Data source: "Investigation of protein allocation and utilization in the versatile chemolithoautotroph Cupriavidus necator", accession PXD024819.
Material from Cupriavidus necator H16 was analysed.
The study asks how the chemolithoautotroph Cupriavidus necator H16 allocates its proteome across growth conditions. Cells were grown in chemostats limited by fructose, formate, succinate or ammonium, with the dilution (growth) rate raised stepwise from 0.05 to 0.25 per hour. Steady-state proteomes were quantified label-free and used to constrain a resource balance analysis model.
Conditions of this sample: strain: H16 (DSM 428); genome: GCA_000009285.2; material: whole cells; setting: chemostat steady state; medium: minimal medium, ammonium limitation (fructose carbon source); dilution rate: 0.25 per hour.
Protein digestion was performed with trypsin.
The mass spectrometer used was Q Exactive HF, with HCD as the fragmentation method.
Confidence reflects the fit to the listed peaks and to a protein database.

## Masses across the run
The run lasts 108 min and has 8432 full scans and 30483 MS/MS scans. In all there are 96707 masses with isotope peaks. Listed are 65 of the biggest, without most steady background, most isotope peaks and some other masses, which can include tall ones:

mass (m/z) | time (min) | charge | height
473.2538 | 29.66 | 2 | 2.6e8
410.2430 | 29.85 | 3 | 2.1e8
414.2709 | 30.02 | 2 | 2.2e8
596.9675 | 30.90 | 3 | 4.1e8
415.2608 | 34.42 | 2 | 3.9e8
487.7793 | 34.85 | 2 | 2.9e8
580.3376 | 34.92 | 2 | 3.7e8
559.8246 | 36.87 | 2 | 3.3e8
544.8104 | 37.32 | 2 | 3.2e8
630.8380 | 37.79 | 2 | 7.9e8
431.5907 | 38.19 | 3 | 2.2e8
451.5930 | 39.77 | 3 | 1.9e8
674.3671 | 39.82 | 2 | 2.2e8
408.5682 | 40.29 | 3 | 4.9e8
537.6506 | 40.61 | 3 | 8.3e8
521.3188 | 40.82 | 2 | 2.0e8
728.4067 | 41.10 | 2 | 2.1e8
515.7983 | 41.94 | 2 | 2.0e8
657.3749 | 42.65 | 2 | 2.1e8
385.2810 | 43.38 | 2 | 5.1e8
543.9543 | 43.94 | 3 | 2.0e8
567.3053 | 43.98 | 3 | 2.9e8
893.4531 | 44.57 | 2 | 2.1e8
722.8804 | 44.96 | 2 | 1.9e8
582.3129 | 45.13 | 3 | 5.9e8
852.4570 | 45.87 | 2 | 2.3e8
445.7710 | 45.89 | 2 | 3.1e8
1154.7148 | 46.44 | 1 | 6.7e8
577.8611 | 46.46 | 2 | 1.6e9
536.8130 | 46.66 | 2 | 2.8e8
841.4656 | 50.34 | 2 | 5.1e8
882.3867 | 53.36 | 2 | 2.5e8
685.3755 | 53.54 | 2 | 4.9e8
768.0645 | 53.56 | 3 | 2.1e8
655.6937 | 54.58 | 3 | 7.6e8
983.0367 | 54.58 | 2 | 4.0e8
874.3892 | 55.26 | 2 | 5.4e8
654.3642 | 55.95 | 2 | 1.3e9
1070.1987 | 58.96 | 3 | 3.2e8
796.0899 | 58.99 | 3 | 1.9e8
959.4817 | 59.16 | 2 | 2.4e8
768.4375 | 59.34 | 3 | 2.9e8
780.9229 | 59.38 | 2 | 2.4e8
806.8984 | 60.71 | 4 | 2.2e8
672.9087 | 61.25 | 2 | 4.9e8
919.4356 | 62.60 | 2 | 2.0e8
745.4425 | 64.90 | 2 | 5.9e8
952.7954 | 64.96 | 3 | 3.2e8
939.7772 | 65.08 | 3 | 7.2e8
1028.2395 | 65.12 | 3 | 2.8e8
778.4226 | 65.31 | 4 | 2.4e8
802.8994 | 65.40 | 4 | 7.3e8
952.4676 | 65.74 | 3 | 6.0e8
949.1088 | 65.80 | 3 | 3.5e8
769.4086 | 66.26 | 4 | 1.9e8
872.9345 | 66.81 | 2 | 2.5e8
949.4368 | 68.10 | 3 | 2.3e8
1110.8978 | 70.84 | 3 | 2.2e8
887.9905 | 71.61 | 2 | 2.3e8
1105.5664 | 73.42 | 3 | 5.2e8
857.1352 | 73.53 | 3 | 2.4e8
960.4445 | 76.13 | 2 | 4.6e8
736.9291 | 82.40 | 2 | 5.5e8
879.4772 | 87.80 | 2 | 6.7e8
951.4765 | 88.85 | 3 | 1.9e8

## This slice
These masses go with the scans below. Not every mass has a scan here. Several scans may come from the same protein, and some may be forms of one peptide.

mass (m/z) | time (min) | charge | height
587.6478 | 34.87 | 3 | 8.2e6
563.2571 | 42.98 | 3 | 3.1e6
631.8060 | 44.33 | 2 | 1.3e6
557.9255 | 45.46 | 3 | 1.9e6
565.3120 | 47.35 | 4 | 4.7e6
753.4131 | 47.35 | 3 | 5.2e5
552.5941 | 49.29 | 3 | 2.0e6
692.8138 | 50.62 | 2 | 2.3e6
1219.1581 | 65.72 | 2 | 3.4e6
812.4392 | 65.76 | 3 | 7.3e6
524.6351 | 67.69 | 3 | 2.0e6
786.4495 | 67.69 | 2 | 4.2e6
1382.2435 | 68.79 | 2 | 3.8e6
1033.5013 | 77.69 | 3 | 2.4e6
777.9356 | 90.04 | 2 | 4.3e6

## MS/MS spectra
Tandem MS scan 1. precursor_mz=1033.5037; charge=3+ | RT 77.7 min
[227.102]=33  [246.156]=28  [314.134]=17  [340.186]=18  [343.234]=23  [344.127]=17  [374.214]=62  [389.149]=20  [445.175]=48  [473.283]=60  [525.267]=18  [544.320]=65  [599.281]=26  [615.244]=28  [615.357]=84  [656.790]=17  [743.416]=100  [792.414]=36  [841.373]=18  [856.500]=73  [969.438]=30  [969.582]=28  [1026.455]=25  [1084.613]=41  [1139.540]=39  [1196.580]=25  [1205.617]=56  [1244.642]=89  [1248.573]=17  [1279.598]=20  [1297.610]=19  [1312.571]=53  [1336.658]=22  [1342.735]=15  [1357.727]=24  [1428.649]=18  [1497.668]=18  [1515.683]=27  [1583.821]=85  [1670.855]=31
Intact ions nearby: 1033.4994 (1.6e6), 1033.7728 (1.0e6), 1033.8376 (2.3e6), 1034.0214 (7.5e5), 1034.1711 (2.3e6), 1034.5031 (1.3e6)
Call: DPMTPADLQGLGTMSPEIC(cam)DLLQAAVQAR, probability 99%
Source protein: CpaF family protein (cpaF2, Q0K4T6)
What each peak is:
- internal PE, 227.102
- y2, 246.156
- internal SPE, 314.134
- internal PEI, 340.186
- b3, 344.127
- y3, 374.214
- internal IC(cam)D, 389.149
- b4, 445.175
- y4, 473.283
- internal PADLQ, 525.267
- y5, 544.320
- internal PEIC(cam)D, 615.244
- y6, 615.357
- y7, 743.416
- y14²⁺, 792.414
- b8, 841.373
- y8, 856.500
- b9, 969.438
- y9, 969.582
- b10, 1026.455
- y10, 1084.613
- b11, 1139.540
- y11, 1244.642
- b13-H2O, 1279.598
- b13, 1297.610
- y12, 1357.727
- b14, 1428.649
- b15-H2O, 1497.668
- b15, 1515.683
- y14, 1583.821
- y15, 1670.855

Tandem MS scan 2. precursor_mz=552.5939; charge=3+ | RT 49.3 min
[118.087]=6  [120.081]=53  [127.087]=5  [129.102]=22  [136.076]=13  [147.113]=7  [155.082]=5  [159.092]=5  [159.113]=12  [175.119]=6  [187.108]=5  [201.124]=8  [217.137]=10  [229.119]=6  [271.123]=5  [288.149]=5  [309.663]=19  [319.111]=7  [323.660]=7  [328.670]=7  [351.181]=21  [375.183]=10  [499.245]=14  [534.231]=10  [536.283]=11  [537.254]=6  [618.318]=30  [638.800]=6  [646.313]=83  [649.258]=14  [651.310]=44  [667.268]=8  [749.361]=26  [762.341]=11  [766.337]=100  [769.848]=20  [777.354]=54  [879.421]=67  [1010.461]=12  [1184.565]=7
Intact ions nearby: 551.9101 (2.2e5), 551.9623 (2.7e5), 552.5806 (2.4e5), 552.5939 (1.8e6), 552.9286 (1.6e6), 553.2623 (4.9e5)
Call: MRGPGFMLDDRFDV, probability 99%
Source protein: CpaF family protein (cpaF2, Q0K4T6)
What each peak is:
- y1, 118.087
- immonium F, 120.081
- internal GP-CO, 127.087
- internal GP, 155.082
- internal LD-CO, 201.124
- internal LD, 229.119
- b2-NH3, 271.123
- b2, 288.149
- b6²⁺, 323.660
- b5, 499.245
- internal DDRF, 534.231
- y4, 536.283
- a6, 618.318
- b11²⁺, 638.800
- b6, 646.313
- y5, 651.310
- a7, 749.361
- y6, 766.337
- b13²⁺, 769.848
- b7, 777.354
- y7, 879.421
- y8, 1010.461

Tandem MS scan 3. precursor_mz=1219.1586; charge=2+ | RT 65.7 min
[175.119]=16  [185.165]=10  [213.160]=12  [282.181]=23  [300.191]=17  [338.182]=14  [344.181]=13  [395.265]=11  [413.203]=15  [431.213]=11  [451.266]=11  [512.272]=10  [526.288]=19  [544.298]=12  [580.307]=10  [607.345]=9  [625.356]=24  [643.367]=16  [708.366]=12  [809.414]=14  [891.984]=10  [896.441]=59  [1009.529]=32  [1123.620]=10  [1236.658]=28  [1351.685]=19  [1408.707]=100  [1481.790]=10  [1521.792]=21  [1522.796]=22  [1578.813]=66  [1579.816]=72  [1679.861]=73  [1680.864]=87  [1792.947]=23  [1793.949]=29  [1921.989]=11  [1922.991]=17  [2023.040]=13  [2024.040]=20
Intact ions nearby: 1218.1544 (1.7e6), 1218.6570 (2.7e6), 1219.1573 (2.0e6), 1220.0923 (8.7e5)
Call: IVSITEITGLGDNIISTQELYR isolated at M+2, probability 99%
Source protein: CpaF family protein (cpaF2, Q0K4T6)
What each peak is:
- y1, 175.119
- a2, 185.165
- b2, 213.160
- b3-H2O, 282.181
- b3, 300.191
- y2, 338.182
- internal ITE, 344.181
- b4-H2O, 395.265
- internal SITE, 431.213
- y3, 451.266
- y4, 580.307
- b6-H2O, 625.356
- b6, 643.367
- y5, 708.366
- y6, 809.414
- y7, 896.441
- y8, 1009.529
- y10, 1236.658
- y11, 1351.685
- y12, 1408.707
- y13, 1521.792
- y13 M+1, 1522.796
- y14, 1578.813
- y14 M+1, 1579.816
- y15, 1679.861
- y15 M+1, 1680.864
- y16, 1792.947
- y16 M+1, 1793.949
- y17, 1921.989
- y17 M+1, 1922.991
- y18, 2023.040
- y18 M+1, 2024.040

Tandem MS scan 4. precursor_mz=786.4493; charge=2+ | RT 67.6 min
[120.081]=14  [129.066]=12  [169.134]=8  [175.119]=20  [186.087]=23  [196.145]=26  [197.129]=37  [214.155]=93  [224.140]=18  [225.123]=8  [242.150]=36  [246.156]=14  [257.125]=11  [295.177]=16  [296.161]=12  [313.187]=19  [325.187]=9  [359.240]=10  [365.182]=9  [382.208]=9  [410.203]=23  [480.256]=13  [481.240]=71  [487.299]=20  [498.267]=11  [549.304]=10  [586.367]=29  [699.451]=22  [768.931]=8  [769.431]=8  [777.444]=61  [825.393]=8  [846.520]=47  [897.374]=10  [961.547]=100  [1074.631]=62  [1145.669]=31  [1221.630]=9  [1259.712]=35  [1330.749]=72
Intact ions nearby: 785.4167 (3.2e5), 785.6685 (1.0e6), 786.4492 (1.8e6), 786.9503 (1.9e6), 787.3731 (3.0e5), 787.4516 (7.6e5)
Call: QIANAIDFIVQIAR, probability 99%
Source protein: CpaF family protein (cpaF2, Q0K4T6)
What each peak is:
- immonium F, 120.081
- y1, 175.119
- internal AN, 186.087
- a2, 214.155
- b2-H2O, 224.140
- b2-NH3, 225.123
- b2, 242.150
- y2, 246.156
- internal ANA, 257.125
- b3-H2O, 295.177
- b3-NH3, 296.161
- b3, 313.187
- y3, 359.240
- b4-NH3, 410.203
- b5-H2O, 480.256
- b5-NH3, 481.240
- y4, 487.299
- b5, 498.267
- y5, 586.367
- y6, 699.451
- precursor-H2O²⁺, 777.444
- y7, 846.520
- y8, 961.547
- y9, 1074.631
- y10, 1145.669
- y11, 1259.712
- y12, 1330.749

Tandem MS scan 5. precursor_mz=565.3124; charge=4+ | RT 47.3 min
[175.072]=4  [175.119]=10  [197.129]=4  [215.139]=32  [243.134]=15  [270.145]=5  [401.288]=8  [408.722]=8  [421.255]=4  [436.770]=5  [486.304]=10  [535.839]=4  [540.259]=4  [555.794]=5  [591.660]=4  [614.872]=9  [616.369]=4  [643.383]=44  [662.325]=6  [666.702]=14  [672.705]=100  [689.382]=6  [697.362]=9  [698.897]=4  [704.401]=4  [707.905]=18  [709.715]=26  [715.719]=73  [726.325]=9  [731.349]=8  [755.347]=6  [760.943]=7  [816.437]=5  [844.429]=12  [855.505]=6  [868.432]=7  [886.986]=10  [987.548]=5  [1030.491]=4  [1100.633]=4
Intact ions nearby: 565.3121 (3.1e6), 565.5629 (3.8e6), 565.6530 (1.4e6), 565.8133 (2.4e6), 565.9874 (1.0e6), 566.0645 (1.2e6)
Call: LESRPGGFEGTGVVSIRDLLR, probability 99%
Source protein: CpaF family protein (cpaF2, Q0K4T6)
What each peak is:
- y1, 175.119
- a2, 215.139
- b2, 243.134
- y3, 401.288
- y7²⁺, 436.770
- y8²⁺, 486.304
- y9²⁺, 535.839
- y17³⁺, 591.660
- y11²⁺, 614.872
- y12²⁺, 643.383
- y19³⁺, 672.705
- b7, 697.362
- y13-H2O²⁺, 698.897
- y13²⁺, 707.905
- y20³⁺, 715.719
- a8, 816.437
- b8, 844.429
- y7-NH3, 855.505
- y17²⁺, 886.986
- b10, 1030.491
Probable co-eluting peptide: DANVHAFLVGEAFM(ox)R [z=3] - y4 540.259, y6 726.325, b7 755.347, b8 868.432

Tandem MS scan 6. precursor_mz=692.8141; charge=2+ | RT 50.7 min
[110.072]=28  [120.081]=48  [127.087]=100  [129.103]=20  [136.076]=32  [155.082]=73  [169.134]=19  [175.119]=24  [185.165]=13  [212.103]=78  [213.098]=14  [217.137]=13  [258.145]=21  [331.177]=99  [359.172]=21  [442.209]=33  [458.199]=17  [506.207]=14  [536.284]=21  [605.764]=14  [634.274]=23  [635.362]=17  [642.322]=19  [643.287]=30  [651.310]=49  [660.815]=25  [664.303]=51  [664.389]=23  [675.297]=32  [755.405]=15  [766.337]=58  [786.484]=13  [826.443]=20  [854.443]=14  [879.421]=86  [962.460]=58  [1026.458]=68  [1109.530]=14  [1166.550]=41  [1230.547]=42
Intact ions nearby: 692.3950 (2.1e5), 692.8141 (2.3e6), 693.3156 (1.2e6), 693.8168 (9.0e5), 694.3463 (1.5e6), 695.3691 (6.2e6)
Compared with scan 2, the neutral mass is about 271.15 Da lighter. Recurring here: scan 2's y4, y5, y6 and y7. Moved by the same mass, divided by the ion's charge: that scan's b7 to 506.207 (b5 here), b13²⁺ to 634.274 (b11²⁺ here).
Call: GPGFM(ox)LDDRFDV, probability 99%
Source protein: CpaF family protein (cpaF2, Q0K4T6)
What each peak is:
- immonium F, 120.081
- a2, 127.087
- b2, 155.082
- b3, 212.103
- a4, 331.177
- b4, 359.172
- b5-CH4SO, 442.209
- b5, 506.207
- y4, 536.284
- b11²⁺, 634.274
- y5, 651.310
- precursor-CH4SO²⁺, 660.815
- y11²⁺, 664.303
- y6, 766.337
- y7, 879.421
- y8-CH4SO, 962.460
- y8, 1026.458
- y9-CH4SO, 1109.530
- y10-CH4SO, 1166.550
- y10, 1230.547

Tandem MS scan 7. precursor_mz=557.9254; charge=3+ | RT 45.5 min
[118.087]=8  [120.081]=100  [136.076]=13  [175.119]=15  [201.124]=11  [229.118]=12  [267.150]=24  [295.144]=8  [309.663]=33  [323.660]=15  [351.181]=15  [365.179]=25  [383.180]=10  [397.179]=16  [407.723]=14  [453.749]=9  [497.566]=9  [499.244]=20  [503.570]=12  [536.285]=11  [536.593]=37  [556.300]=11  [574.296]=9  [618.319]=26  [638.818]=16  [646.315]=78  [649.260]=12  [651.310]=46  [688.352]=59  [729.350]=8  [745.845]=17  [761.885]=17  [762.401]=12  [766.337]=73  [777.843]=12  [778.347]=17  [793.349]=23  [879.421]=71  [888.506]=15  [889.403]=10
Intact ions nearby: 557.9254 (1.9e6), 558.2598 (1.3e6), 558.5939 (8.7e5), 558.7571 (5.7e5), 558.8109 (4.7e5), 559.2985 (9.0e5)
Against scan 2, the neutral mass is about 15.99 Da heavier. The peaks in common include that scan's b5, b6, b6²⁺, y1, y4, y5, y6 and y7. Shifted by that mass, divided by the ion's charge: that scan's b7 to 793.349, b13²⁺ to 777.843.
Call: MRGPGFM(ox)LDDRFDV, probability 99%
Source protein: CpaF family protein (cpaF2, Q0K4T6)
What each peak is:
- y1, 118.087
- immonium F, 120.081
- internal LD-CO, 201.124
- internal LD, 229.118
- b6²⁺, 323.660
- b7²⁺, 397.179
- b5, 499.244
- y4, 536.285
- precursor-CH4SO³⁺, 536.593
- a6, 618.319
- b6, 646.315
- y5, 651.310
- b7-CH4SO, 729.350
- y6, 766.337
- b13²⁺, 777.843
- b13²⁺ M+1, 778.347
- b7, 793.349
- y7, 879.421
- b8-NH3, 889.403

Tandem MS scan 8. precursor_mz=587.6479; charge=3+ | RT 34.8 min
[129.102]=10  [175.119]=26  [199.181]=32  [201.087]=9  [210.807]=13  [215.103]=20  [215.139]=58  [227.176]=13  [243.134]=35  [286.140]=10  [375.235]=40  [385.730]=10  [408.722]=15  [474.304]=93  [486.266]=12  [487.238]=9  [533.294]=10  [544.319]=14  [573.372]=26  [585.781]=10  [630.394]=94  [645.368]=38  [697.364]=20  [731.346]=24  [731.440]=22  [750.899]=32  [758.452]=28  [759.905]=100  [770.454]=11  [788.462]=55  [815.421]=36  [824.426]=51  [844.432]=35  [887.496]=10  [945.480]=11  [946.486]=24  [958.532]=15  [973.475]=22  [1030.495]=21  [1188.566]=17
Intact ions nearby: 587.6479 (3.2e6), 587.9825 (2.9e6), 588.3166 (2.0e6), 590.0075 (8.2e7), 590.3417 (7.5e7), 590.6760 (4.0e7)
Compared with scan 5, the neutral mass is about 497.30 Da lighter. Recurring here: scan 5's b2, b7, b8, b10 and y1.
Call: LESRPGGFEGTGVVSIR, probability 99%
Source protein: CpaF family protein (cpaF2, Q0K4T6)
What each peak is:
- y1, 175.119
- a2, 215.139
- b2, 243.134
- y3, 375.235
- y8-H2O²⁺, 385.730
- y4, 474.304
- b4, 486.266
- b9²⁺, 487.238
- y5, 573.372
- b12-H2O²⁺, 585.781
- y6, 630.394
- b7, 697.364
- y7, 731.440
- y15-H2O²⁺, 750.899
- y15²⁺, 759.905
- y8-H2O, 770.454
- y8, 788.462
- y16-H2O²⁺, 815.421
- y16²⁺, 824.426
- b8, 844.432
- a9, 945.480
- b9, 973.475
- b10, 1030.495
- b12, 1188.566

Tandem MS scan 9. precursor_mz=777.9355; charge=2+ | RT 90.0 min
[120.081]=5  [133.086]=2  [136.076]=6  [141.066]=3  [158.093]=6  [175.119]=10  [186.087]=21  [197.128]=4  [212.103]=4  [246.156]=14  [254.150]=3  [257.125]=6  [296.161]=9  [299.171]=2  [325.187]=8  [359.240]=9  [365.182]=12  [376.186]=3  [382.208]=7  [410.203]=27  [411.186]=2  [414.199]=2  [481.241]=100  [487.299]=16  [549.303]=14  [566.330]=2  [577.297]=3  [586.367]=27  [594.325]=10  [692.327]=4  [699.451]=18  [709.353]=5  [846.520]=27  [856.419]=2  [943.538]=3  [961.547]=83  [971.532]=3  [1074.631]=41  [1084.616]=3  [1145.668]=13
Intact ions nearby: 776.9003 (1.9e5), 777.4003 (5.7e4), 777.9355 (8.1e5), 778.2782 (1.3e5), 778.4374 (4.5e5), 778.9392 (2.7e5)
Compared with scan 4, this peptide measures about 17.03 Da lighter. Recurring here: scan 4's y3, y4, y5, y6, y7, y8, y9 and y10. Moved by the same mass: that scan's b3 to 296.161, b5 to 481.241.
Call: (pyro)-QIANAIDFIVQIAR, probability 99%
Source protein: CpaF family protein (cpaF2, Q0K4T6)
What each peak is:
- immonium F, 120.081
- y1-NH3, 158.093
- y1, 175.119
- internal AN, 186.087
- a2, 197.128
- y2, 246.156
- internal ANA, 257.125
- b3, 296.161
- internal IAN, 299.171
- y3, 359.240
- internal IDF, 376.186
- a4, 382.208
- b4, 410.203
- internal NAID, 414.199
- b5, 481.241
- y4, 487.299
- a6, 566.330
- b6-NH3, 577.297
- y5, 586.367
- b6, 594.325
- b7-NH3, 692.327
- y6, 699.451
- b7, 709.353
- y7, 846.520
- b8, 856.419
- y8-H2O, 943.538
- y8, 961.547
- y9, 1074.631
- y10, 1145.668

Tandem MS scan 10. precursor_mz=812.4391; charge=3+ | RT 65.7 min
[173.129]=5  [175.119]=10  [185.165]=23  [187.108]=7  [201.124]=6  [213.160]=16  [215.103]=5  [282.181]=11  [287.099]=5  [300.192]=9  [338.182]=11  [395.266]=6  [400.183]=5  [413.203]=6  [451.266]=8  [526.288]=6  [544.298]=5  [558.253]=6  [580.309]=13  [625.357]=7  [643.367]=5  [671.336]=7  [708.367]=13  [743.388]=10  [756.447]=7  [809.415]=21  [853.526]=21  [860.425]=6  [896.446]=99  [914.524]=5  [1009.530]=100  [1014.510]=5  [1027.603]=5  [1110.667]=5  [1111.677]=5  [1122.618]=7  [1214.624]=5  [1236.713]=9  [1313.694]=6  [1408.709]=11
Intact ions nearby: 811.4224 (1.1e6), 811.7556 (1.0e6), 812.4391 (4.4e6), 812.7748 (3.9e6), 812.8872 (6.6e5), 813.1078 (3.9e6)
Call: IVSITEITGLGDNIISTQELYR, probability 99%
Source protein: CpaF family protein (cpaF2, Q0K4T6)
What each peak is:
- internal SI-CO, 173.129
- y1, 175.119
- a2, 185.165
- internal VS, 187.108
- internal SI, 201.124
- b2, 213.160
- b3-H2O, 282.181
- internal GDN, 287.099
- b3, 300.192
- y2, 338.182
- b4-H2O, 395.266
- internal LGDN, 400.183
- y3, 451.266
- y4, 580.309
- b6-H2O, 625.357
- b6, 643.367
- y5, 708.367
- b7, 756.447
- y6, 809.415
- y7, 896.446
- b9, 914.524
- y8, 1009.530
- b10, 1027.603
- y9, 1122.618
- b13, 1313.694
- y12, 1408.709

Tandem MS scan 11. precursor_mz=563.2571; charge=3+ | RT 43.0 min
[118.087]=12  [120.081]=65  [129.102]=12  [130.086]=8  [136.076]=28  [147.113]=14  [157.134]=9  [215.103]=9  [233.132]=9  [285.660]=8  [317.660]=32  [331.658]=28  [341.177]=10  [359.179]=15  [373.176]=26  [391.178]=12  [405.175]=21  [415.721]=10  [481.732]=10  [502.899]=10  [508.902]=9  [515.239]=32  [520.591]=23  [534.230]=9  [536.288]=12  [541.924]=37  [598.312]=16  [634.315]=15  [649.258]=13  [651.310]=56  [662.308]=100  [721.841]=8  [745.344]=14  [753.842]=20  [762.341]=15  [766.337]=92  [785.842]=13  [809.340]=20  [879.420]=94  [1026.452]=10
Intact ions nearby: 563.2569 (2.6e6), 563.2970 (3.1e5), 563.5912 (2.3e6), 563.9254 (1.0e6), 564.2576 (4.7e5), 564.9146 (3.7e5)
Against scan 7, the neutral mass is about 16.00 Da heavier. The peaks in common include that scan's y1, y4, y5, y6 and y7. Moved by the same mass, divided by the ion's charge: that scan's b5 to 515.239, b6 to 662.308, b6²⁺ to 331.658, b7 to 809.340, b7²⁺ to 405.175.
Call: M(ox)RGPGFM(ox)LDDRFDV, probability 99%
Source protein: CpaF family protein (cpaF2, Q0K4T6)
What each peak is:
- y1, 118.087
- immonium F, 120.081
- y2-H2O, 215.103
- b6²⁺, 331.658
- b7²⁺, 405.175
- b5, 515.239
- internal DDRF, 534.230
- y4, 536.288
- precursor-CH4SO³⁺, 541.924
- b6-CH4SO, 598.312
- a6, 634.315
- y5, 651.310
- b6, 662.308
- b7-CH4SO, 745.344
- y6, 766.337
- b13²⁺, 785.842
- b7, 809.340
- y7, 879.420
- y8, 1026.452

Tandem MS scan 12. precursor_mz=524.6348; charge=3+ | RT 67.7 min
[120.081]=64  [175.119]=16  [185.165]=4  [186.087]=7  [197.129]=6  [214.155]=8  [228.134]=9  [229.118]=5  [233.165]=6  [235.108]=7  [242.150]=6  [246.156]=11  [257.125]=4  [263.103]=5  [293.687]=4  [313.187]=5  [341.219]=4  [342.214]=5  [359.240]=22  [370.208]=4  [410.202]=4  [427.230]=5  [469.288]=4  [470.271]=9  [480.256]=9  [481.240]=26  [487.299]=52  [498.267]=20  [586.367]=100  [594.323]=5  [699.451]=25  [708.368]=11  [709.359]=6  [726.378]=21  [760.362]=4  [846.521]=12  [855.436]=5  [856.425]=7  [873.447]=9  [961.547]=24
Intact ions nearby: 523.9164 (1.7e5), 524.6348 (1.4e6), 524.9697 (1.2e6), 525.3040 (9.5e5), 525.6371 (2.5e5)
Same neutral mass as scan 4, in a different charge state and at about the same time. Shared peaks include that scan's y1, y2, y3, y4, y5, y6, y7 and y8.
Call: QIANAIDFIVQIAR, probability 99%
Source protein: CpaF family protein (cpaF2, Q0K4T6)
What each peak is:
- immonium F, 120.081
- y1, 175.119
- internal AN, 186.087
- a2, 214.155
- internal VQ, 228.134
- internal ID, 229.118
- internal DF-CO, 235.108
- b2, 242.150
- y2, 246.156
- internal ANA, 257.125
- internal DF, 263.103
- y5²⁺, 293.687
- b3, 313.187
- internal IVQ, 341.219
- y3-NH3, 342.214
- y3, 359.240
- internal IANA, 370.208
- b4-NH3, 410.202
- b4, 427.230
- y4-H2O, 469.288
- y4-NH3, 470.271
- b5-H2O, 480.256
- b5-NH3, 481.240
- y4, 487.299
- b5, 498.267
- y5, 586.367
- b6-NH3, 594.323
- y6, 699.451
- b7-H2O, 708.368
- b7, 726.378
- y7, 846.521
- b8-H2O, 855.436
- b8-NH3, 856.425
- b8, 873.447
- y8, 961.547

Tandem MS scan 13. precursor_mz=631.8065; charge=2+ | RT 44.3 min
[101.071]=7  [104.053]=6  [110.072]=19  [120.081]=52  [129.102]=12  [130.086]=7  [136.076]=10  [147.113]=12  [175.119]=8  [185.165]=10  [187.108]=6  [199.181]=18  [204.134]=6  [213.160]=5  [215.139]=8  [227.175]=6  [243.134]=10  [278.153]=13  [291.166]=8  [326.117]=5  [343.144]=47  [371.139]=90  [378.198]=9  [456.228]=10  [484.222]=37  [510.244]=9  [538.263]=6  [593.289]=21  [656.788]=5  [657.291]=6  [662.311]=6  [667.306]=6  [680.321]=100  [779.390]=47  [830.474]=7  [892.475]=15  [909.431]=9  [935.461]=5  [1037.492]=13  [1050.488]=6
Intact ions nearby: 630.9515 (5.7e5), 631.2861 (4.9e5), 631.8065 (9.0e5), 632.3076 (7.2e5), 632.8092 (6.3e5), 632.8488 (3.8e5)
Call: C(cam)N(-nh3)ILVSGGTSSGK, probability 75%
Source protein: CpaF family protein (cpaF2, Q0K4T6), if the peptide is right
What each peak is:
- y1-H2O, 129.102
- y1-NH3, 130.086
- y1, 147.113
- internal LV-CO, 185.165
- y2-NH3, 187.108
- internal IL-CO, 199.181
- y2, 204.134
- internal LV, 213.160
- internal IL, 227.175
- y3, 291.166
- a3, 343.144
- b3, 371.139
- y4, 378.198
- a4, 456.228
- b4, 484.222
- y7, 593.289
- y8-H2O, 662.311
- y8, 680.321
- y9, 779.390
- y10, 892.475

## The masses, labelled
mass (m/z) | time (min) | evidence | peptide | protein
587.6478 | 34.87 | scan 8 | LESRPGGFEGTGVVSIR | cpaF2
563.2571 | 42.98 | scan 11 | M(ox)RGPGFM(ox)LDDRFDV | cpaF2
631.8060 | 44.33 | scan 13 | C(cam)N(-nh3)ILVSGGTSSGK (uncertain) | cpaF2, if the peptide is right
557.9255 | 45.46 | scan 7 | MRGPGFM(ox)LDDRFDV | cpaF2
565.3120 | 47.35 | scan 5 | LESRPGGFEGTGVVSIRDLLR | cpaF2
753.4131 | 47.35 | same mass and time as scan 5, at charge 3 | LESRPGGFEGTGVVSIRDLLR | cpaF2
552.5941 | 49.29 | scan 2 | MRGPGFMLDDRFDV | cpaF2
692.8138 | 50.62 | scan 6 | GPGFM(ox)LDDRFDV | cpaF2
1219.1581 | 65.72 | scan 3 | IVSITEITGLGDNIISTQELYR isolated at M+2 | cpaF2
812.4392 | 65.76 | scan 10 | IVSITEITGLGDNIISTQELYR | cpaF2
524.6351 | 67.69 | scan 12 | QIANAIDFIVQIAR | cpaF2
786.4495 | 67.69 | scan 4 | QIANAIDFIVQIAR | cpaF2
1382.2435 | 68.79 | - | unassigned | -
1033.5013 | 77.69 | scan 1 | DPMTPADLQGLGTMSPEIC(cam)DLLQAAVQAR | cpaF2
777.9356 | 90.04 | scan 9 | (pyro)-QIANAIDFIVQIAR | cpaF2

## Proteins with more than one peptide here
- Scans 1, 2, 3, 4, 5, 6, 7, 8, 9, 10, 11 and 12: 7 peptides of CpaF family protein (cpaF2, Q0K4T6). These scans cover residues 187-215, 264-284, 353-366, 374-395 and 425-438 of its 438 residues. Scan 13 may belong here too.